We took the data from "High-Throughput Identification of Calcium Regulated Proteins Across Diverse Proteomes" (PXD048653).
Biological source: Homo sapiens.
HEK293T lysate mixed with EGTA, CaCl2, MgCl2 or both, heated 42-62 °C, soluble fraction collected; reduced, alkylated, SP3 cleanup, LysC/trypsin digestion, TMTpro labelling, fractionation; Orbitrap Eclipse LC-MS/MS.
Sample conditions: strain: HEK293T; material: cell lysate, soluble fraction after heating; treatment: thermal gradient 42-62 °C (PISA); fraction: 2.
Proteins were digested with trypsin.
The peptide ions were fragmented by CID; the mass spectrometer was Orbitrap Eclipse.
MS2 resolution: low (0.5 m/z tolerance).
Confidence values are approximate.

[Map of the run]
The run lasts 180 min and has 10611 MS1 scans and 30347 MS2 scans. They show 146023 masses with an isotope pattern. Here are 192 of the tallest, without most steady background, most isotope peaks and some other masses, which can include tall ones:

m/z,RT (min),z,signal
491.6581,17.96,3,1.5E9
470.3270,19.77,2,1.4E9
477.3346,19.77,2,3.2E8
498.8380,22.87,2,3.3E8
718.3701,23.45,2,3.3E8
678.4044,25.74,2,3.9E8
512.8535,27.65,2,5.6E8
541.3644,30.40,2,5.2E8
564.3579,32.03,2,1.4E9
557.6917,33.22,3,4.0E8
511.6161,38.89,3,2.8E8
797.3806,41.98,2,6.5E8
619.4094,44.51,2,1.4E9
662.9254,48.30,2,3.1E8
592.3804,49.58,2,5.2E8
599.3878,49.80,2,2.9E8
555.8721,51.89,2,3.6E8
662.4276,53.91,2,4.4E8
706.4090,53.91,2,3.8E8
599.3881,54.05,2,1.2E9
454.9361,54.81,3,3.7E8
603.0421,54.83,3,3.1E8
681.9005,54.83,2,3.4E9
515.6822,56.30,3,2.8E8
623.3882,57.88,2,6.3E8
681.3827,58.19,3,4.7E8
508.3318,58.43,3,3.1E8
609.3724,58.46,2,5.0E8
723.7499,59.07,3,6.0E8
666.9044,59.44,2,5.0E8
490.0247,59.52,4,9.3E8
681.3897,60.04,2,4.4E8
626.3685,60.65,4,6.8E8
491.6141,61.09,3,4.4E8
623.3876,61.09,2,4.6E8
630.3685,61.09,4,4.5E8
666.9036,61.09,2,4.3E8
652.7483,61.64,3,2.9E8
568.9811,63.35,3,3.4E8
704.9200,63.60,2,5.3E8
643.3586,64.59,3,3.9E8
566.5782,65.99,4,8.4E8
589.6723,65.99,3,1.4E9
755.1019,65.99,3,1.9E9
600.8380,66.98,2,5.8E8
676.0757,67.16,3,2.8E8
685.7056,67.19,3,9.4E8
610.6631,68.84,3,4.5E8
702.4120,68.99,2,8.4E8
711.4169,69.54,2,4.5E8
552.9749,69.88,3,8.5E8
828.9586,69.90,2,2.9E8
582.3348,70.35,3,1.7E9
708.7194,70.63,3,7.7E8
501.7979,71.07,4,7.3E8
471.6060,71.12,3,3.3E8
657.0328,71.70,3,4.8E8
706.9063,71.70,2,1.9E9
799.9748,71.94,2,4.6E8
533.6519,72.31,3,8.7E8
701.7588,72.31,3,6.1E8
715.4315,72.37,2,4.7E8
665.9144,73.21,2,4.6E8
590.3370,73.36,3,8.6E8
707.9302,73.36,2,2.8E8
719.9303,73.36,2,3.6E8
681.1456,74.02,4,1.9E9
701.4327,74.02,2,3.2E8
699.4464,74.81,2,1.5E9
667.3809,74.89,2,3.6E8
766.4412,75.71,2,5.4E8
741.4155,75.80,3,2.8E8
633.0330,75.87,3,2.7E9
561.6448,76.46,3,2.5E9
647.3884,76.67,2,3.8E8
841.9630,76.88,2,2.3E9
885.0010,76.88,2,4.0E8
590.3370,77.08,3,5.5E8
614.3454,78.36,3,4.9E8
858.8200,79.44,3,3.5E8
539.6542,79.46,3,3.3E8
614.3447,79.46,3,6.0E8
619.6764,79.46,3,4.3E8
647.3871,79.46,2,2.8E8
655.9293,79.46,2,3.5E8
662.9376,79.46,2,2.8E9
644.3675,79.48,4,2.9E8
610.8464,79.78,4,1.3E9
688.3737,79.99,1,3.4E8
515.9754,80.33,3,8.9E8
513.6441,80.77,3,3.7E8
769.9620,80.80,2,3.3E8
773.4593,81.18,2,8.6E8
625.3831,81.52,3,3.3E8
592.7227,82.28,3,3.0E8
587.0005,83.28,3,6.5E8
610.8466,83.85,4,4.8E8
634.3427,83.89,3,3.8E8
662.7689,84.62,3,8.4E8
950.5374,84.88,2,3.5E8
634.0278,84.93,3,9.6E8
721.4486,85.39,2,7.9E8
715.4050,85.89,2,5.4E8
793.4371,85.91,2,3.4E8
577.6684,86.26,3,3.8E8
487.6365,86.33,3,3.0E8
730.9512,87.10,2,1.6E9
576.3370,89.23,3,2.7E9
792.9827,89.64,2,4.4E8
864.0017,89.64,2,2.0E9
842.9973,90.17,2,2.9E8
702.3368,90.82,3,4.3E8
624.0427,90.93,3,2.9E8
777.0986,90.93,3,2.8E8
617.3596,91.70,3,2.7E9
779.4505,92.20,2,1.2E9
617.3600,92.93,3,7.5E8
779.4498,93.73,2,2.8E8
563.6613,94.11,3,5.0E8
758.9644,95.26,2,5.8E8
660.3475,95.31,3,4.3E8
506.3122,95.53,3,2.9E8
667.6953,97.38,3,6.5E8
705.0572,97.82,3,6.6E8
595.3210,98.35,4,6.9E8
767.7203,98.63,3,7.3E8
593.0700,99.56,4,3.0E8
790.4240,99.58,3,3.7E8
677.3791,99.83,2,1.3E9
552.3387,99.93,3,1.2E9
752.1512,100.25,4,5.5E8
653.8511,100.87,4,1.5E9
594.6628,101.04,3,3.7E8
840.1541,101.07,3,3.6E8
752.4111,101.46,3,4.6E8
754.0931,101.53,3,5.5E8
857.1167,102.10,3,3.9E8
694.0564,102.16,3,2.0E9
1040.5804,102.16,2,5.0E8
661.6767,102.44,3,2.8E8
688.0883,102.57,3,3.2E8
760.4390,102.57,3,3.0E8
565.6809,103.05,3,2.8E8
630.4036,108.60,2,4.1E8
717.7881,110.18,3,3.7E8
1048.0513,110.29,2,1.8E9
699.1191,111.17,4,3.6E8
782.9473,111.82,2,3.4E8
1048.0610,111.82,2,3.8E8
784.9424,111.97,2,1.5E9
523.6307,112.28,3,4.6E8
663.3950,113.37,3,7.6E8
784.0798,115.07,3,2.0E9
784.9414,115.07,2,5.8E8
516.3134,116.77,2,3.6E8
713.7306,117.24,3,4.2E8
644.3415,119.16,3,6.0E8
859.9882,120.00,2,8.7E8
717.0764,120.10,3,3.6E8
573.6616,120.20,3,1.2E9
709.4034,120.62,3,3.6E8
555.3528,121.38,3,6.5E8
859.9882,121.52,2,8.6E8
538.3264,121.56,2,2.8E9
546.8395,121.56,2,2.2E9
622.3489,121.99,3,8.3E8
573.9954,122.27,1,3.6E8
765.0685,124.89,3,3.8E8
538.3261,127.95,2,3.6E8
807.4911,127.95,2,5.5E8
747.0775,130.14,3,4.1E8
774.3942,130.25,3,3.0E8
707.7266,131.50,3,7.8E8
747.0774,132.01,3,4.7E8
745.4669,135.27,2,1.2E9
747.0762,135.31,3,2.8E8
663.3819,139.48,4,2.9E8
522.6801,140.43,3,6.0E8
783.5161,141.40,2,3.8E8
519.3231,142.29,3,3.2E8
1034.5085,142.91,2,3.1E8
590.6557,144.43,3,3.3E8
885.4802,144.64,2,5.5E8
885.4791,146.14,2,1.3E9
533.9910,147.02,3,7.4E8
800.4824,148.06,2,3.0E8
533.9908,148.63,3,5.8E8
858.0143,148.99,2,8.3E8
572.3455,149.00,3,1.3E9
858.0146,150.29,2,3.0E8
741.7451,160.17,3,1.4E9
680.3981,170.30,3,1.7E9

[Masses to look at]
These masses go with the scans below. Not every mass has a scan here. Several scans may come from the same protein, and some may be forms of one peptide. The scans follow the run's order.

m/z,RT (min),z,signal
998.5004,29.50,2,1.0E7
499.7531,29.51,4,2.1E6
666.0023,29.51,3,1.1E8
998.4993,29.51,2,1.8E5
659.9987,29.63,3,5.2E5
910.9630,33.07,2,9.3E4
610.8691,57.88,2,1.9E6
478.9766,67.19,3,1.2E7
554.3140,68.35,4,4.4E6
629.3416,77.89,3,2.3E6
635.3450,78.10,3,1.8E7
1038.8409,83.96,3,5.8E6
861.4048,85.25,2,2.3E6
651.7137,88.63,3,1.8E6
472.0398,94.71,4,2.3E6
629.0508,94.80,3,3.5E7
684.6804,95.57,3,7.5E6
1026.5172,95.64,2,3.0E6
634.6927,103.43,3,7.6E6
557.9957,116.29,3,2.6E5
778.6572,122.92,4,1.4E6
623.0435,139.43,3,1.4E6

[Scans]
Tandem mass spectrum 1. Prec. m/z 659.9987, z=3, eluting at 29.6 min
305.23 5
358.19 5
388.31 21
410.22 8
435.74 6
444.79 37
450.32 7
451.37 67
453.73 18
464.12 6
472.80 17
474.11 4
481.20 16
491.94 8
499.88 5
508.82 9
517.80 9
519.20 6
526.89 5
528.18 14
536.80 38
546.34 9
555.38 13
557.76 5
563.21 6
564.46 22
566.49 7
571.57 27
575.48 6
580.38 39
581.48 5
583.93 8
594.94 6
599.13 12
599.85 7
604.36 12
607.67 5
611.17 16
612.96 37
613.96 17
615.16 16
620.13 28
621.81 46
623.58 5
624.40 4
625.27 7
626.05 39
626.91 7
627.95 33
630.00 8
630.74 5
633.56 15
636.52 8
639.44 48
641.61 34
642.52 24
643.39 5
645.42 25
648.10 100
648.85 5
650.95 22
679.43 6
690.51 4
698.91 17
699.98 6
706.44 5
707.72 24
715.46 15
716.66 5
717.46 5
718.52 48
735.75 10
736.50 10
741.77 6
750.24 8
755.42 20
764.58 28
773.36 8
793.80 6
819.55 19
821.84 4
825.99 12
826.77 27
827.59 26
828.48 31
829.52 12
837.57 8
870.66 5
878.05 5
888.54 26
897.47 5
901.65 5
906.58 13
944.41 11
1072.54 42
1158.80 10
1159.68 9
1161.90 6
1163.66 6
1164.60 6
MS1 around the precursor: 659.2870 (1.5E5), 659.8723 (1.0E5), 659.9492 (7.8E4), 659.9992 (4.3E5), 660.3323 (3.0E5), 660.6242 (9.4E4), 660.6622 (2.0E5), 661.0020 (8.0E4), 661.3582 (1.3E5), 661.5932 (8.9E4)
Assigned peaks:
y1 451.37
y6^2 453.73
y7^2 517.80
b6^2 536.80
y2-H2O 546.34
b2 555.38
y2 564.46
y8^2 575.48
b7^2 580.38
b8-H2O^2 612.96
b8^2 621.81
b9-H2O^2 641.61
y3 679.43
b10-H2O^2 698.91
b10^2 707.72
b3 715.46
y4 736.50
b11-H2O^2 755.42
b11^2 764.58
y5 819.55
y6 906.58
b5 944.41
b6 1072.54
What it could be:
* [TMTpro]-SYC[Carbamidomethyl]NDQST[Dehydrated]GDIK[TMTpro] | weak
* [TMTpro]-SYC[Carbamidomethyl]NDQSTGD[Dehydrated]IK[TMTpro] | very weak
Too few site-determining ions to place the modification firmly.
From: Hypoxanthine-guanine phosphoribosyltransferase (HPRT1, P00492)

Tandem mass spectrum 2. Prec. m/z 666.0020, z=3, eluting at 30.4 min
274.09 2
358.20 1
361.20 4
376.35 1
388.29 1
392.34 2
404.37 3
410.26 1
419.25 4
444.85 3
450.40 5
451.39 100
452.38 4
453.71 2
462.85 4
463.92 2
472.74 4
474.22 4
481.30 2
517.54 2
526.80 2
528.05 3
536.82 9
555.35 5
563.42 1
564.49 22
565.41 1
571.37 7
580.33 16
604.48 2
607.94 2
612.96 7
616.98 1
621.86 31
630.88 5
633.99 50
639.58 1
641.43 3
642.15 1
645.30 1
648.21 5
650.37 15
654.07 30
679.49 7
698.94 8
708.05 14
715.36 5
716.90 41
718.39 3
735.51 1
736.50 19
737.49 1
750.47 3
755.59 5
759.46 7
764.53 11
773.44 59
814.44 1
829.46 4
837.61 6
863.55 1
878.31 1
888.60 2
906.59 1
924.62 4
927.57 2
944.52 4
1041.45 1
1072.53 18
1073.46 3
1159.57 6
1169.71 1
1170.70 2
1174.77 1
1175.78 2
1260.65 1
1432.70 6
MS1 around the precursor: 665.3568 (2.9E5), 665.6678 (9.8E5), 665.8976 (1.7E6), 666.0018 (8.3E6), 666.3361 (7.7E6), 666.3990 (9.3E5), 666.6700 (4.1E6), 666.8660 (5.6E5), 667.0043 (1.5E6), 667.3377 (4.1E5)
Assigned peaks:
y5^2 419.25
y1 451.39
y1 M+1 452.38
y6^2 462.85
y7^2 526.80
b6^2 536.82
b2 555.35
y2 564.49
y2 M+1 565.41
b7-H2O^2 571.37
b7^2 580.33
b8-H2O^2 621.86
b8^2 630.88
y9^2 641.43
b9-H2O^2 650.37
y3 679.49
b10-H2O^2 708.05
b3 715.36
b10^2 716.90
y4 736.50
y4 M+1 737.49
b11-H2O^2 764.53
b11^2 773.44
b4 829.46
y5 837.61
y6 924.62
b5 944.52
b6 1072.53
b6 M+1 1073.46
b7 1159.57
b8 1260.65
b10 1432.70
What it could be:
* [TMTpro]-SYC[Carbamidomethyl]NDQSTGDIK[TMTpro] | very strong
From: Hypoxanthine-guanine phosphoribosyltransferase (HPRT1, P00492)

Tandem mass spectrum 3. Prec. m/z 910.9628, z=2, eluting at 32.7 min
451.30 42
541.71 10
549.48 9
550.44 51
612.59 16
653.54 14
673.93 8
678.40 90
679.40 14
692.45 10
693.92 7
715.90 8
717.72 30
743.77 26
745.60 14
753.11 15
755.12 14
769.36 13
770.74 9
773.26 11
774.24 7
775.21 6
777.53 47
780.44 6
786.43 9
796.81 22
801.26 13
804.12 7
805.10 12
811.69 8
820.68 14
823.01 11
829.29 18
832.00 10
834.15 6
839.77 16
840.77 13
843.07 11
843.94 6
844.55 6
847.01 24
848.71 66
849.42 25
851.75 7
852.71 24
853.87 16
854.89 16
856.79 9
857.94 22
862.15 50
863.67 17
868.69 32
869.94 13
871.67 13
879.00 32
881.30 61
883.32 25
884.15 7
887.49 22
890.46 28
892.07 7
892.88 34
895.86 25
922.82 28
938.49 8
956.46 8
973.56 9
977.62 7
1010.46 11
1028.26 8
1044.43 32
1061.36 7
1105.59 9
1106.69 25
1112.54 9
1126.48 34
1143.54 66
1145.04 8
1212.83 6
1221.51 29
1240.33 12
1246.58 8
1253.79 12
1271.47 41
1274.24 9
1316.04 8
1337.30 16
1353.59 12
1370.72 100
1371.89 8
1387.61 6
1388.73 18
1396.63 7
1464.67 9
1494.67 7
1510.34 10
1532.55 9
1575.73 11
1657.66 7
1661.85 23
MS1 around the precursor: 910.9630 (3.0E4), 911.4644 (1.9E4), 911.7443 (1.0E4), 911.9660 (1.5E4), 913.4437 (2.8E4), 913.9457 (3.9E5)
Assigned peaks:
y1 451.30
y2 550.44
y3 678.40
y3 M+1 679.40
y4 777.53
y5 848.71
b8-NH3 956.46
b8 973.56
y6 977.62
b9 1044.43
y7 1106.69
b10-NH3 1126.48
b10 1143.54
y8 1221.51
b11 1271.47
b12-NH3 1353.59
b12 1370.72
b12 M+1 1371.89
y10 1464.67
What it could be:
* DIQENDEEAVQVK[TMTpro] | very strong
From: 26S proteasome non-ATPase regulatory subunit 11 (PSMD11, O00231)

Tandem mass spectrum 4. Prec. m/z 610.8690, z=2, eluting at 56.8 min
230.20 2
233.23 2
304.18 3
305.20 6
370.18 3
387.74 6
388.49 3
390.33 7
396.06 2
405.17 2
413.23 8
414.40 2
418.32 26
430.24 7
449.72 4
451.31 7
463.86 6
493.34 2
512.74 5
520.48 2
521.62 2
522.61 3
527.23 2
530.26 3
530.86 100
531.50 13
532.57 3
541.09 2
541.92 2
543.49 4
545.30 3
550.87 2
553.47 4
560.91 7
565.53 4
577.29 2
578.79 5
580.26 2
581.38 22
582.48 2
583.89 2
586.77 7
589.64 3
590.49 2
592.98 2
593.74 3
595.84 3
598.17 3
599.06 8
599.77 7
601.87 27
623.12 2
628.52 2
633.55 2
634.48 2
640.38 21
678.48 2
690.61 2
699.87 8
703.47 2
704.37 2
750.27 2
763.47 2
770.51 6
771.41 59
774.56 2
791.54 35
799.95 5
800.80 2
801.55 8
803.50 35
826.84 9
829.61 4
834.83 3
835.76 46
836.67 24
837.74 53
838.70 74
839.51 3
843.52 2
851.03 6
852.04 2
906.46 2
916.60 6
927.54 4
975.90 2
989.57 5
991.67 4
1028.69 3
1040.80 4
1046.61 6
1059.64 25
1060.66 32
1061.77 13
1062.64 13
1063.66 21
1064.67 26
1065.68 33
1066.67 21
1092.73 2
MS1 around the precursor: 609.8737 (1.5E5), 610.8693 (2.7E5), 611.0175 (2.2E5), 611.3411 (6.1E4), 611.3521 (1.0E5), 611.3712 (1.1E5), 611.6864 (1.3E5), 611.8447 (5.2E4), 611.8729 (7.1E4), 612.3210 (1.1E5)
Assigned peaks:
a1 390.33
y4-NH3 413.23
y4-NH3 M+1 414.40
b1 418.32
y4 430.24
a2 553.47
b2 581.38
b2 M+1 582.48
prec-H2O^2 601.87
y6 640.38
b3 678.48
b4 791.54
y7 803.50
b7-H2O 1028.69
b7 1046.61
What it could be:
* [TMTpro]-LYPLPSAR | very strong
From: DnaJ homolog subfamily B member 14 (DNAJB14, Q8TBM8)

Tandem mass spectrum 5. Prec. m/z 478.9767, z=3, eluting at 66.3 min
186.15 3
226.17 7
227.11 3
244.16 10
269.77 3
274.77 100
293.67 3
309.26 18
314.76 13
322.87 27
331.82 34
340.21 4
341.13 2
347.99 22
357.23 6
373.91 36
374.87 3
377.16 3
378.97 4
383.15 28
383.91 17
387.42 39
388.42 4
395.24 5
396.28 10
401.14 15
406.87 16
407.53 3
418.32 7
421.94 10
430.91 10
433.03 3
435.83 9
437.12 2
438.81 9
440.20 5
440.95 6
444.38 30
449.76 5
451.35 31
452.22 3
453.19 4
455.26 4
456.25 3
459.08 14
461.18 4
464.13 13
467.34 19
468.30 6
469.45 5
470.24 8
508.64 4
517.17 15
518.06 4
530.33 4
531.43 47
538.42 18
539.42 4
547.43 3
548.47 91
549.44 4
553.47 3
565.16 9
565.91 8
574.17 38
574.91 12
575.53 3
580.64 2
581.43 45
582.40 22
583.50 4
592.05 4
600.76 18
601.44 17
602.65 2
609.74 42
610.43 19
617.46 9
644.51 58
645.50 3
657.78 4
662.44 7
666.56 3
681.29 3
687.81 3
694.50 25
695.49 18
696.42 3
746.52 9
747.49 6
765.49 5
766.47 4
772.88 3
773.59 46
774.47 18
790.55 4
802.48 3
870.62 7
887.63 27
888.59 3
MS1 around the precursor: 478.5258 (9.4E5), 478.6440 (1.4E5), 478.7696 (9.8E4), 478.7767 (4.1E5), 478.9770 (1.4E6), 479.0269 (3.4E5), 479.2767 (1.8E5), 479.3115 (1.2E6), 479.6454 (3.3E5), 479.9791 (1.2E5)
Assigned peaks:
y2^2 274.77
y3^2 331.82
b4^2 387.42
y4^2 396.28
b1 418.32
b5^2 444.38
y1 451.35
y1 M+1 452.22
b2 531.43
y2 548.47
y2 M+1 549.44
b3 644.51
y3 662.44
b4 773.59
b4 M+1 774.47
b5 887.63
b5 M+1 888.59
What it could be:
* [TMTpro]-LLLENPK[TMTpro] | weak
* [TMTpro]-ILIENPK[TMTpro] | weak
Mass alone cannot separate the I and L versions.
From: Isoleucine--tRNA ligase, cytoplasmic (IARS1, P41252) (or a close relative)

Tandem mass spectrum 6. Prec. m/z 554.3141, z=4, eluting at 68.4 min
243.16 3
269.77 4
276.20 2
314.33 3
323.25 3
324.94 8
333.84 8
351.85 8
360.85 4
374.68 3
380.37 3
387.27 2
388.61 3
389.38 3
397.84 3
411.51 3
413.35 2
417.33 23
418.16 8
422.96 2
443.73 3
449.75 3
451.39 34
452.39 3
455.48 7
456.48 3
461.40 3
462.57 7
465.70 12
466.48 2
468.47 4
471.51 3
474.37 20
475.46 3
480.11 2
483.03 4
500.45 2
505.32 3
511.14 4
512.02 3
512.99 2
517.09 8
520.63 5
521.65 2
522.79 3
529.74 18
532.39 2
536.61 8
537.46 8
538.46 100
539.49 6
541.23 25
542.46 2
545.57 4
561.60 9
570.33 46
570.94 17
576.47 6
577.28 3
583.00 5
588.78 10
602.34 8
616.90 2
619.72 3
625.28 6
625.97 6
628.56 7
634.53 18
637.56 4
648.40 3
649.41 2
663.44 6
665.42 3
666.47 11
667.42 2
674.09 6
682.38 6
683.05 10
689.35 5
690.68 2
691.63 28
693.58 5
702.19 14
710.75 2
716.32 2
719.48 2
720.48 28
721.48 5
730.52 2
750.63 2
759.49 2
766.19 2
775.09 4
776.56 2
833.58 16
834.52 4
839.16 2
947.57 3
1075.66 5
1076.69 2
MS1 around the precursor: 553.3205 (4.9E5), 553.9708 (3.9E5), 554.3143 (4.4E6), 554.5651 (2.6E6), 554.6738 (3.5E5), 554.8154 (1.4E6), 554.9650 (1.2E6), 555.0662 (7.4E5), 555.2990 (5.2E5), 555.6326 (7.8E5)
Assigned peaks:
y3^2 333.84
b6^2 417.33
y1 451.39
y1 M+1 452.39
b7^2 474.37
y2 or b8^2 538.46
y7-H2O^2 561.60
y7^2 570.33
b3 576.47
b3 M+1 577.28
y8^2 634.53
b4 663.44
y3 666.47
y3 M+1 667.42
y9^2 691.63
b11-H2O^2 702.19
b5 720.48
b5 M+1 721.48
b6 833.58
b6 M+1 834.52
b7 947.57
b8 1075.66
b8 M+1 1076.69
What it could be:
* [TMTpro]-LGTSGLNQPTFQQSK[TMTpro] | very strong
From: CCR4-NOT transcription complex subunit 1 (CNOT1, A5YKK6)

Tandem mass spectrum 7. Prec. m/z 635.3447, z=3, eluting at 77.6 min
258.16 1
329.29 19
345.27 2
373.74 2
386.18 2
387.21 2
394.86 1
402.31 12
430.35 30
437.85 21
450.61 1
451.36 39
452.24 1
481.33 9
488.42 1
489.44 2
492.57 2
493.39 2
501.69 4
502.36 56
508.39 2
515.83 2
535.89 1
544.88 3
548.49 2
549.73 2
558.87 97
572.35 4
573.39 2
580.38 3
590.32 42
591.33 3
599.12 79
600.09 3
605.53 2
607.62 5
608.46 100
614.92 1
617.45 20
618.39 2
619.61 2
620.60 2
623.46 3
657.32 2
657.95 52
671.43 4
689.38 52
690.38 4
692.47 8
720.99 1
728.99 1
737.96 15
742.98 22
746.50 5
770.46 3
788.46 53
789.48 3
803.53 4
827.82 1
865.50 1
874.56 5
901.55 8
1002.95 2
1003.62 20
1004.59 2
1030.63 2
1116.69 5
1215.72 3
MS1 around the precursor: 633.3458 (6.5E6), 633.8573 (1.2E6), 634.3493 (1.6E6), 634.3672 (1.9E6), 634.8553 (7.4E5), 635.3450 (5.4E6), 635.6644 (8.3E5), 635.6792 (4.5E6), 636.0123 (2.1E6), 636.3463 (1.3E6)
Assigned peaks:
y3 329.29
b5^2 402.31
y4 430.35
b6^2 437.85
y8^2 451.36
b2 489.44
b7-H2O^2 493.39
b7^2 502.36
y9^2 515.83
b8^2 558.87
y5-H2O 572.35
y5 590.32
y5 M+1 591.33
b9^2 608.46
b3 617.45
b3 M+1 618.39
b10^2 657.95
y6-H2O 671.43
y6 689.38
y6 M+1 690.38
b11^2 737.96
b4 746.50
y7-H2O 770.46
y7 or b12^2 788.46
b5 803.53
b6 874.56
y8 901.55
b7 1003.62
b7 M+1 1004.59
y9 1030.63
b8 1116.69
b9 1215.72
What it could be:
* [TMTpro]-ALQEGAEIVVC[Carbamidomethyl]TPGR | very strong
From: ATP-dependent RNA helicase DDX42 (DDX42, Q86XP3)

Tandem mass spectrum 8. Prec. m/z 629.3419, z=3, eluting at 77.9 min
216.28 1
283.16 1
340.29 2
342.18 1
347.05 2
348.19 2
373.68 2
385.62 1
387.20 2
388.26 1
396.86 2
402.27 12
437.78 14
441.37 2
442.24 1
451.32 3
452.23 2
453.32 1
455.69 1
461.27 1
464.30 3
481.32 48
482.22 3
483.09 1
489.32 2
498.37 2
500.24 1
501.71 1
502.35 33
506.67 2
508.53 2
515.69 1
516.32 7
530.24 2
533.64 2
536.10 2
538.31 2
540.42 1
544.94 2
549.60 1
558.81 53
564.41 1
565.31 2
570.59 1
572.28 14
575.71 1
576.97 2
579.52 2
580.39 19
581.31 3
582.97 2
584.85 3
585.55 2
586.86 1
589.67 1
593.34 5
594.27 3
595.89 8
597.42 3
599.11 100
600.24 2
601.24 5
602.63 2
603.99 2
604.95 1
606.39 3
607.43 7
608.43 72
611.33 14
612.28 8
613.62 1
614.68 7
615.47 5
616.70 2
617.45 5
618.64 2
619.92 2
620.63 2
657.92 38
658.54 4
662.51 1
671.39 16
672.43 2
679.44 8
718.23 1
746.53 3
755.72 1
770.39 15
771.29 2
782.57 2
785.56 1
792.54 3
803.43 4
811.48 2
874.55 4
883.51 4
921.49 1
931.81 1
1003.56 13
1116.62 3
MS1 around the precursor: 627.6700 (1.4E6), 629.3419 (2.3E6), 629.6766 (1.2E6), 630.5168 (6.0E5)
Relative to scan 7, the neutral mass is about 18.01 Da lighter. The peaks in common include scan 7's b6, b6^2, b7, b7^2, b8, b8^2, b9^2 and b10^2. Moved by the same mass: scan 7's y5 to 572.28, y6 to 671.39, y8 to 883.51.
Assigned peaks:
b5^2 402.27
b6^2 437.78
b7^2 502.35
b8^2 558.81
y5 572.28
b9^2 608.43
b3 617.45
b3 M+1 618.64
b10^2 657.92
y6 671.39
y6 M+1 672.43
b4 746.53
y7 770.39
y7 M+1 771.29
b5 803.43
b6 874.55
y8 883.51
b7 1003.56
b8 1116.62
What it could be:
* [TMTpro]-ALQEGAEIVVC[Carbamidomethyl]T[Dehydrated]PGR | strong
From: ATP-dependent RNA helicase DDX42 (DDX42, Q86XP3)

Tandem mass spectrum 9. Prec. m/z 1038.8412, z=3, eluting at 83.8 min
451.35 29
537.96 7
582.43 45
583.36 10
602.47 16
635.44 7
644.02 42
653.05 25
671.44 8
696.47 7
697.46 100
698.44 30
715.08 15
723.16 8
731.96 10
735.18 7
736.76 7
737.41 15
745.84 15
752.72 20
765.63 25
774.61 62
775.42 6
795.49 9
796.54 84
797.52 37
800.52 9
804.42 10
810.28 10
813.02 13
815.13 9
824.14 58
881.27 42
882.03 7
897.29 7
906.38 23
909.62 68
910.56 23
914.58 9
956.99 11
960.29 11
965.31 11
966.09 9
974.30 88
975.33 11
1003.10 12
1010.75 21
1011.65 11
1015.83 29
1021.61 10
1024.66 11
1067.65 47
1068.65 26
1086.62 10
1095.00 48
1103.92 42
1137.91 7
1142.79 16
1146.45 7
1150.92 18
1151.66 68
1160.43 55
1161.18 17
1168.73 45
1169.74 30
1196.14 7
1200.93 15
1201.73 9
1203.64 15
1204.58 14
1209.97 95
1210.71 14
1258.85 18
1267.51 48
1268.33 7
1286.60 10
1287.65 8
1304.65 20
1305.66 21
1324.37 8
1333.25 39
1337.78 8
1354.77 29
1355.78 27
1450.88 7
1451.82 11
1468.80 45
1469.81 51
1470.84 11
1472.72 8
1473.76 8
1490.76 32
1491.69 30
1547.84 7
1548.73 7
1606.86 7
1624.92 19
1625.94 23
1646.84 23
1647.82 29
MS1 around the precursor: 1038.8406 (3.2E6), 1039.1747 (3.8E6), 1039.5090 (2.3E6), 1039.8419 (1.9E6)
Assigned peaks:
y1 451.35
b6^2 537.96
y2 582.43
y2 M+1 583.36
b7^2 602.47
b8^2 653.05
b3 671.44
y3 697.46
y3 M+1 698.44
y11^2 735.18
b9^2 745.84
b10^2 774.61
y4 796.54
y4 M+1 797.52
b4 800.52
y13^2 813.02
b11-H2O^2 815.13
b11^2 824.14
b12^2 881.27
y14^2 906.38
y5 909.62
y5 M+1 910.56
b5 914.58
b14^2 974.30
y6 1010.75
y6 M+1 1011.65
b15^2 1024.66
y7 1067.65
y7 M+1 1068.65
b17^2 1103.92
b18^2 1160.43
y8 1168.73
y8 M+1 1169.74
b7 1203.64
b7 M+1 1204.58
b19^2 1209.97
b20^2 1267.51
b8-H2O or y20^2 1286.60
b8 1304.65
y10 1354.77
y10 M+1 1355.78
y11-H2O 1450.88
y11-NH3 1451.82
y11 1468.80
y11 M+1 1469.81
b9-H2O 1472.72
b9 1490.76
b9 M+1 1491.69
b10 1547.84
b10 M+1 1548.73
y13-H2O 1606.86
y13 1624.92
y13 M+1 1625.94
b11 1646.84
b11 M+1 1647.82
What it could be:
* [TMTpro]-HTQENC[Carbamidomethyl]ETWGVNGETGTLVDMK[TMTpro] | very strong
From: T-complex protein 1 subunit gamma (CCT3, P49368)

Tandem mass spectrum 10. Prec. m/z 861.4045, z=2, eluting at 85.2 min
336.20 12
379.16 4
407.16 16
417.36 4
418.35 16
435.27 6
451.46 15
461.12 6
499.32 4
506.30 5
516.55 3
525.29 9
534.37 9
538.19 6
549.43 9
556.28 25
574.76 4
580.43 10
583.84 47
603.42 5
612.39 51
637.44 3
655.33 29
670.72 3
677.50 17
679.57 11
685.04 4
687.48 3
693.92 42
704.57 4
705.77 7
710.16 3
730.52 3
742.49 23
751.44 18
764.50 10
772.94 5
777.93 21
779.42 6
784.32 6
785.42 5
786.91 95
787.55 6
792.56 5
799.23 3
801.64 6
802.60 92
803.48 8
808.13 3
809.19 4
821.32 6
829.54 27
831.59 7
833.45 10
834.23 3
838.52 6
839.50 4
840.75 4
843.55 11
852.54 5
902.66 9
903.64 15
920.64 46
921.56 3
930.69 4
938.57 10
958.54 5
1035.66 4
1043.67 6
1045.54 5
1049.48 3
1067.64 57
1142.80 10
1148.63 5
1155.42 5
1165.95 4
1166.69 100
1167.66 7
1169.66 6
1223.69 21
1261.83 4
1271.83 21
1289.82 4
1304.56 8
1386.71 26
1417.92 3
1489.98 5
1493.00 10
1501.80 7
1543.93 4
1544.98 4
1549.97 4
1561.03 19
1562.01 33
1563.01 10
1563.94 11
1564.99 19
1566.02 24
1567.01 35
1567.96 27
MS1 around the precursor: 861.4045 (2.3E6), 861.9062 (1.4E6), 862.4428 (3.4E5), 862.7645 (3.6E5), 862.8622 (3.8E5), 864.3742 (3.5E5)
Assigned peaks:
y3 336.20
b1 418.35
y4 499.32
y5-H2O 538.19
b2 549.43
y5 556.28
y6 655.33
b3 677.50
b4 764.50
y7 784.32
b5-H2O 833.45
prec-H2O^2 852.54
b6-H2O 920.64
b6 938.57
y9 958.54
y10 1045.54
b7 1067.64
b8-H2O 1148.63
b8 1166.69
b8 M+1 1167.66
b9 1223.69
y12 1304.56
b10 1386.71
b11 1501.80
What it could be:
* [TMTpro]-IMQSSSEVGYDAM | very strong
From: 60 kDa heat shock protein, mitochondrial (HSPD1, P10809)

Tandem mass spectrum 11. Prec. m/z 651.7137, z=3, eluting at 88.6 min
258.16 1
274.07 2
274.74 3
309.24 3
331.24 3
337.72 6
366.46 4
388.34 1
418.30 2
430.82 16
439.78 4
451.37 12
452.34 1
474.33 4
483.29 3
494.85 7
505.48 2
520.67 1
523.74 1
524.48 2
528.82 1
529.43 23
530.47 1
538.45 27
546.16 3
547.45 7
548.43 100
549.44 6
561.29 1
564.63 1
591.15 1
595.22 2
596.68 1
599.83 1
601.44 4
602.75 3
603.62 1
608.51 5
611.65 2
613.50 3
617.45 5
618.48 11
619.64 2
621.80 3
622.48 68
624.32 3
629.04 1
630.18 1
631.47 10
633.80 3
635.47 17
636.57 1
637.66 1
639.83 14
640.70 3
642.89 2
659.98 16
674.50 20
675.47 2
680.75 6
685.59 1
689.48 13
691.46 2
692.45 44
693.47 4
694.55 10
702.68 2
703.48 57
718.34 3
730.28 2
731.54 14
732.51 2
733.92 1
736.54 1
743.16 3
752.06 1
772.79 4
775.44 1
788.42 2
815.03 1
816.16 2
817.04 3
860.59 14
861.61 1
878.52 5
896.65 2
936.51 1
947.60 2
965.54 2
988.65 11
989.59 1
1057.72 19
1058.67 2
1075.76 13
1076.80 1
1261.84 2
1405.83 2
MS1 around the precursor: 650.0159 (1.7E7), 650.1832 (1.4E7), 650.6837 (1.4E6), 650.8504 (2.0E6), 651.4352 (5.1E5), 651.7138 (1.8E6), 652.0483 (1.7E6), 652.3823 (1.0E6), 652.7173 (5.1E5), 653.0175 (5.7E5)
Assigned peaks:
y2^2 274.74
b5^2 or y5-H2O^2 430.82
y5^2 439.78
y1 451.37
y1 M+1 452.34
y6-H2O^2 474.33
y6^2 483.29
b6^2 494.85
b7-H2O^2 529.43
b7^2 or y7-H2O^2 538.45
y7^2 547.45
y2 548.43
y2 M+1 549.44
y3-H2O 617.45
b3 618.48
b3 M+1 619.64
b8-H2O^2 622.48
b8^2 631.47
y3 635.47
y3 M+1 636.57
y4-H2O 674.50
y4 692.45
y4 M+1 693.47
b10-H2O^2 694.55
b10^2 703.48
b4 731.54
b4 M+1 732.51
b5 860.59
b5 M+1 861.61
y5 878.52
b6 988.65
b6 M+1 989.59
b7-H2O 1057.72
b7 1075.76
b7 M+1 1076.80
b8 1261.84
b10 1405.83
What it could be:
* [TMTpro]-TVIIEQSWGSPK[TMTpro] | very strong
From: 60 kDa heat shock protein, mitochondrial (HSPD1, P10809)

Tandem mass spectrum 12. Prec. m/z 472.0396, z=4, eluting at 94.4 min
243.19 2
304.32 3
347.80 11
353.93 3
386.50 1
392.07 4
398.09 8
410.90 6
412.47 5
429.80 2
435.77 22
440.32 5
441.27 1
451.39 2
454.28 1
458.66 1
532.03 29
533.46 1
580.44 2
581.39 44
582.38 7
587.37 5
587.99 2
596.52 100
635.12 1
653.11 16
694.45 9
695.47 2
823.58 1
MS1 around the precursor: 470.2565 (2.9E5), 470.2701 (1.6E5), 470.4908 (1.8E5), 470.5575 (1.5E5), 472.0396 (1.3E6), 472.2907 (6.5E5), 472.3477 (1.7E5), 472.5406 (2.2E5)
Assigned peaks:
y2^2 304.32
b3^2 347.80
y3^2 353.93
y7^3 398.09
y4^2 410.90
y8^3 435.77
a1 440.32
y6^2 532.03
b2 581.39
b2 M+1 582.38
y7-H2O^2 587.37
y7^2 596.52
y8^2 653.11
b3 694.45
b3 M+1 695.47
What it could be:
* [TMTpro]-YIIEELNVRK[TMTpro] | very strong
From: Isoleucine--tRNA ligase, cytoplasmic (IARS1, P41252)

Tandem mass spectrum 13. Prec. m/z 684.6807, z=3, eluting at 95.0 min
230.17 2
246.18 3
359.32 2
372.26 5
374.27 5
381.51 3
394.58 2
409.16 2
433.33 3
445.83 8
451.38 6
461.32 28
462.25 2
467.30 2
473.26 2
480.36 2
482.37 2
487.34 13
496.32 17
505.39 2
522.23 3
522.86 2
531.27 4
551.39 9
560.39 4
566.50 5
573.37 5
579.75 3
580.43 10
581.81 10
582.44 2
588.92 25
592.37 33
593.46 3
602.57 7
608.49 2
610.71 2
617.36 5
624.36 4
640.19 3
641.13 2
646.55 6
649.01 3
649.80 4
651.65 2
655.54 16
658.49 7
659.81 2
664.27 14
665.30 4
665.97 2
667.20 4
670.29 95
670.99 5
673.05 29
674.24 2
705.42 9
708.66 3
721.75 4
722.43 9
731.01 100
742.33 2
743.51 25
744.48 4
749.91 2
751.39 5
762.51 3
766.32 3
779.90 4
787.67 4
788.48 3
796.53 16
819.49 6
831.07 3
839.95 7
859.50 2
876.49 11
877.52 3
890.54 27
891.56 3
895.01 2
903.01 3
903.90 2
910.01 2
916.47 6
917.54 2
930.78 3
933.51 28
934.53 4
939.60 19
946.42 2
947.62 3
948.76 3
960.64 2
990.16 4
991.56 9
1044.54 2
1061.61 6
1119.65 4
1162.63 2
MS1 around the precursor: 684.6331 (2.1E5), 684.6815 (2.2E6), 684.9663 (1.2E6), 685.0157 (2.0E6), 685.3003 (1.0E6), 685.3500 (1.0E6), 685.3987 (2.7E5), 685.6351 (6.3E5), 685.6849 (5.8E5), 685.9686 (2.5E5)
Assigned peaks:
y2 246.18
y3 374.27
b1 433.33
b4^2 445.83
y4 461.32
y4 M+1 462.25
b5^2 496.32
y10^2 531.27
b2 580.43
y11^2 581.81
b7^2 588.92
y5 592.37
y5 M+1 593.46
b8^2 617.36
y12^2 655.54
y6 705.42
b10^2 731.01
b3 743.51
b3 M+1 744.48
b11^2 796.53
y7 819.49
b12^2 839.95
y8 876.49
y8 M+1 877.52
b4 890.54
b4 M+1 891.56
y9 933.51
y9 M+1 934.53
b14^2 939.60
b5 991.56
y10 1061.61
b6 1119.65
y11 1162.63
What it could be:
* [TMTpro]-QFYFTQGGNLMSQAR | very strong
From: DCC-interacting protein 13-alpha (APPL1, Q9UKG1)

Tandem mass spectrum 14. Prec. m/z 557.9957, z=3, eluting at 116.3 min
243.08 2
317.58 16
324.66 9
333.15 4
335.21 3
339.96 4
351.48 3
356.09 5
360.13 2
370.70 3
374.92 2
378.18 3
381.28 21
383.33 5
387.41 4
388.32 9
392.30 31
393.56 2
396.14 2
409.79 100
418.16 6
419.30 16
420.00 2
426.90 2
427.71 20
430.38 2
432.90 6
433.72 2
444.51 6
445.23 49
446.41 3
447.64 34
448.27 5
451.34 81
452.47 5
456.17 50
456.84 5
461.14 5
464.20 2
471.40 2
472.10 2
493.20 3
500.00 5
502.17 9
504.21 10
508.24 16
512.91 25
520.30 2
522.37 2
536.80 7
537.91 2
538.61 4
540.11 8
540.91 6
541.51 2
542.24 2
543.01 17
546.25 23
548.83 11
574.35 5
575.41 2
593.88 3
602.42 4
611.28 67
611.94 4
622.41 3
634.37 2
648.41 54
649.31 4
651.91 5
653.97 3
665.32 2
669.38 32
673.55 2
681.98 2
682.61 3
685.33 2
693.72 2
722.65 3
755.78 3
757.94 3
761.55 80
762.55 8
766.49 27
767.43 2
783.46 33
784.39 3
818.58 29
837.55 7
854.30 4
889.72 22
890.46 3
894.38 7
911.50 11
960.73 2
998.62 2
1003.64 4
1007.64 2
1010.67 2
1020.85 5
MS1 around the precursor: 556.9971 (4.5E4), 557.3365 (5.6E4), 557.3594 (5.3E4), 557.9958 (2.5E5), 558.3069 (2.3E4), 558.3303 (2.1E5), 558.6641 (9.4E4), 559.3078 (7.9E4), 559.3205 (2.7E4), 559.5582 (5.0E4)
Assigned peaks:
b4^2 381.28
y3^2 392.30
b5^2 409.79
y4^2 427.71
b6^2 445.23
y1 451.34
y1 M+1 452.47
y5^2 456.17
b7^2 502.17
y6^2 512.91
b8^2 611.28
b3 648.41
b3 M+1 649.31
y2 669.38
b4 761.55
b4 M+1 762.55
y3-NH3 766.49
y3-NH3 M+1 767.43
y3 783.46
y3 M+1 784.39
b5 818.58
y5 911.50
b7 1003.64
What it could be:
* [TMTpro]-IMVLGANW[Dioxidation]K[TMTpro] | strong
From: SEC14-like protein 2 (SEC14L2, O76054)

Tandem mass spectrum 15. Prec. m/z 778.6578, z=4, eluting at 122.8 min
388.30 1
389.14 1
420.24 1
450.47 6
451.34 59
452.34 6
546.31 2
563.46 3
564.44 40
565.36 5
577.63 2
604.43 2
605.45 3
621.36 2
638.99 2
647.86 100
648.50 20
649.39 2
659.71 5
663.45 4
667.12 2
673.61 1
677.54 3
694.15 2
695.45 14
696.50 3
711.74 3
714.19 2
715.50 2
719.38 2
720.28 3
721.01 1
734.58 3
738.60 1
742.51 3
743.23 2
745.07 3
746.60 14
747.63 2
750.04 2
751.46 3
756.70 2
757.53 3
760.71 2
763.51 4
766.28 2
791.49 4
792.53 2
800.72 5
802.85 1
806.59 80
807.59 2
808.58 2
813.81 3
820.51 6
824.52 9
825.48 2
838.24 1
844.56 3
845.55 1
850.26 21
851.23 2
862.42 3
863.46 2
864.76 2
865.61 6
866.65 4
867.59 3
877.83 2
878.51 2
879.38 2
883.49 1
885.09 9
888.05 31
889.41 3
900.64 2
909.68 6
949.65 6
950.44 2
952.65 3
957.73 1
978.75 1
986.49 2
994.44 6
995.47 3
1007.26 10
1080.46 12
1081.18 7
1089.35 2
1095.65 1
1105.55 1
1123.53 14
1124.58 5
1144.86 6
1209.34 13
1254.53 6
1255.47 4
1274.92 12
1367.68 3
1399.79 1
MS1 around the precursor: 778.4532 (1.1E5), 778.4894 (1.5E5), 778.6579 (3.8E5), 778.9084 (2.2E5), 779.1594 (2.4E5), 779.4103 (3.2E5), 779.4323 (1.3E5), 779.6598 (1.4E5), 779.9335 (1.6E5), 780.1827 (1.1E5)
Assigned peaks:
y1 451.34
y1 M+1 452.34
y2 564.44
y2 M+1 565.36
b7^2 647.86
b3 663.45
y3 695.45
b4 720.28
b5 791.49
b5 M+1 792.53
y4-H2O or b16^3 806.59
b10^2 820.51
y4 824.52
y4 M+1 825.48
b6 862.42
b6 M+1 863.46
b11^2 885.09
y12^2 909.68
b12^2 949.65
y5 952.65
b13^2 1007.26
b14^2 1080.46
b16^2 1209.34
b17^2 1274.92
What it could be:
* [TMTpro]-DDQGAAK[TMTpro]PFTEEDFQEMIK[TMTpro] | very strong
From: MAGUK p55 subfamily member 7 (MPP7, Q5T2T1)

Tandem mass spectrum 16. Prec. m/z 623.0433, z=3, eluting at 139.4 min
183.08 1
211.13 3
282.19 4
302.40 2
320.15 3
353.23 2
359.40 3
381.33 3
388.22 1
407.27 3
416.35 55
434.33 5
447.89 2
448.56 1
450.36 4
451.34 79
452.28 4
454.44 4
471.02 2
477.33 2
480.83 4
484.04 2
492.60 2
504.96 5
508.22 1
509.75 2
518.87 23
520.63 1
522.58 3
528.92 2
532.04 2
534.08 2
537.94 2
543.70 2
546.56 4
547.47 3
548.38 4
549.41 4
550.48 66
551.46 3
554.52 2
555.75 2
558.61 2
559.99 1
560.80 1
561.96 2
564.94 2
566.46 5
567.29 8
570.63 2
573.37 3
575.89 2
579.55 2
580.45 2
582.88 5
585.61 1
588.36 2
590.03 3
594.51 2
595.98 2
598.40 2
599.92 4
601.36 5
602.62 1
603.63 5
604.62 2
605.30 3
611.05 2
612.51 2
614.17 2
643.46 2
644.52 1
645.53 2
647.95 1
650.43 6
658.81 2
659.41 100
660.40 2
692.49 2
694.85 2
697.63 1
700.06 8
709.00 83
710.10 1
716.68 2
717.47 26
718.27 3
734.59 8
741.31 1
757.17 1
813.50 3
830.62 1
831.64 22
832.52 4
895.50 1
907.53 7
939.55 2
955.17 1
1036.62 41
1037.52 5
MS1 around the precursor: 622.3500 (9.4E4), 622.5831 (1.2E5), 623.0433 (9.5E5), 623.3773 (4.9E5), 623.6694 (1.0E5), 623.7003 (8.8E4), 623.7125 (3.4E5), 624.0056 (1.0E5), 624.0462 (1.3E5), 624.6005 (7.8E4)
Assigned peaks:
y5^2 416.35
y1 451.34
y1 M+1 452.28
b5^2 454.44
y6^2 480.83
b6^2 518.87
y2 550.48
y2 M+1 551.46
y7^2 575.89
b9^2 659.41
b10^2 709.00
b4 or y10^2 717.47
y4 734.59
y5 831.64
y5 M+1 832.52
b5 907.53
b6 1036.62
b6 M+1 1037.52
What it could be:
* [TMTpro]-ELGIW[Trp->Kynurenin]EPLAVK[TMTpro] | strong
From: T-complex protein 1 subunit gamma (CCT3, P49368)

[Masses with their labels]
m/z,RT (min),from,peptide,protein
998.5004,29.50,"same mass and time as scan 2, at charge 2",[TMTpro]-SYC[Carbamidomethyl]NDQSTGDIK[TMTpro],HPRT1
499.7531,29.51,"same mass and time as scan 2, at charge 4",[TMTpro]-SYC[Carbamidomethyl]NDQSTGDIK[TMTpro],HPRT1
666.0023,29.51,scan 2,[TMTpro]-SYC[Carbamidomethyl]NDQSTGDIK[TMTpro],HPRT1
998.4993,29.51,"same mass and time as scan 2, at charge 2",[TMTpro]-SYC[Carbamidomethyl]NDQSTGDIK[TMTpro],HPRT1
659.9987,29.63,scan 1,[TMTpro]-SYC[Carbamidomethyl]NDQST[Dehydrated]GDIK[TMTpro] (site uncertain),HPRT1
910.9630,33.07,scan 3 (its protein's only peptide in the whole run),DIQENDEEAVQVK[TMTpro],PSMD11 (rests on one peptide)
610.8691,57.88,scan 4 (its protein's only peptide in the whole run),[TMTpro]-LYPLPSAR,DNAJB14 (rests on one peptide)
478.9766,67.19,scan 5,[TMTpro]-LLLENPK[TMTpro] (I or L uncertain),IARS1 (or a close relative)
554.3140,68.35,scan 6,[TMTpro]-LGTSGLNQPTFQQSK[TMTpro],CNOT1
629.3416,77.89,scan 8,[TMTpro]-ALQEGAEIVVC[Carbamidomethyl]T[Dehydrated]PGR,DDX42
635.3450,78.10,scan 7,[TMTpro]-ALQEGAEIVVC[Carbamidomethyl]TPGR,DDX42
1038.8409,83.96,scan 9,[TMTpro]-HTQENC[Carbamidomethyl]ETWGVNGETGTLVDMK[TMTpro],CCT3
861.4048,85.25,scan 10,[TMTpro]-IMQSSSEVGYDAM,HSPD1
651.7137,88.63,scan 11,[TMTpro]-TVIIEQSWGSPK[TMTpro],HSPD1
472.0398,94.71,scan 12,[TMTpro]-YIIEELNVRK[TMTpro],IARS1
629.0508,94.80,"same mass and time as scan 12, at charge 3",[TMTpro]-YIIEELNVRK[TMTpro],IARS1
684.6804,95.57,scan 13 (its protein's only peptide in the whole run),[TMTpro]-QFYFTQGGNLMSQAR,APPL1 (rests on one peptide)
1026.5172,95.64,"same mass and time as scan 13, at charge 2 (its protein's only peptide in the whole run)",[TMTpro]-QFYFTQGGNLMSQAR,APPL1 (rests on one peptide)
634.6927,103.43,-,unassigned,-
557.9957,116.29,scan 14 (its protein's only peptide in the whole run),[TMTpro]-IMVLGANW[Dioxidation]K[TMTpro],SEC14L2 (rests on one peptide)
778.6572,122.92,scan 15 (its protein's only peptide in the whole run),[TMTpro]-DDQGAAK[TMTpro]PFTEEDFQEMIK[TMTpro],MPP7 (rests on one peptide)
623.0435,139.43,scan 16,[TMTpro]-ELGIW[Trp->Kynurenin]EPLAVK[TMTpro],CCT3

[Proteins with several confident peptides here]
- Scans 5 and 12: 2 peptides of Isoleucine--tRNA ligase, cytoplasmic (IARS1, P41252). These scans cover residues 869-878 and 1098-1104 of its 1262 residues. 1 of the peptides could also come from a close relative.
- Scans 9 and 16: 2 peptides of T-complex protein 1 subunit gamma (CCT3, P49368). These scans cover residues 470-502 of its 545 residues.
- Scans 10 and 11: 2 peptides of 60 kDa heat shock protein, mitochondrial (HSPD1, P10809). These scans cover residues 61-72 and 494-506 of its 573 residues.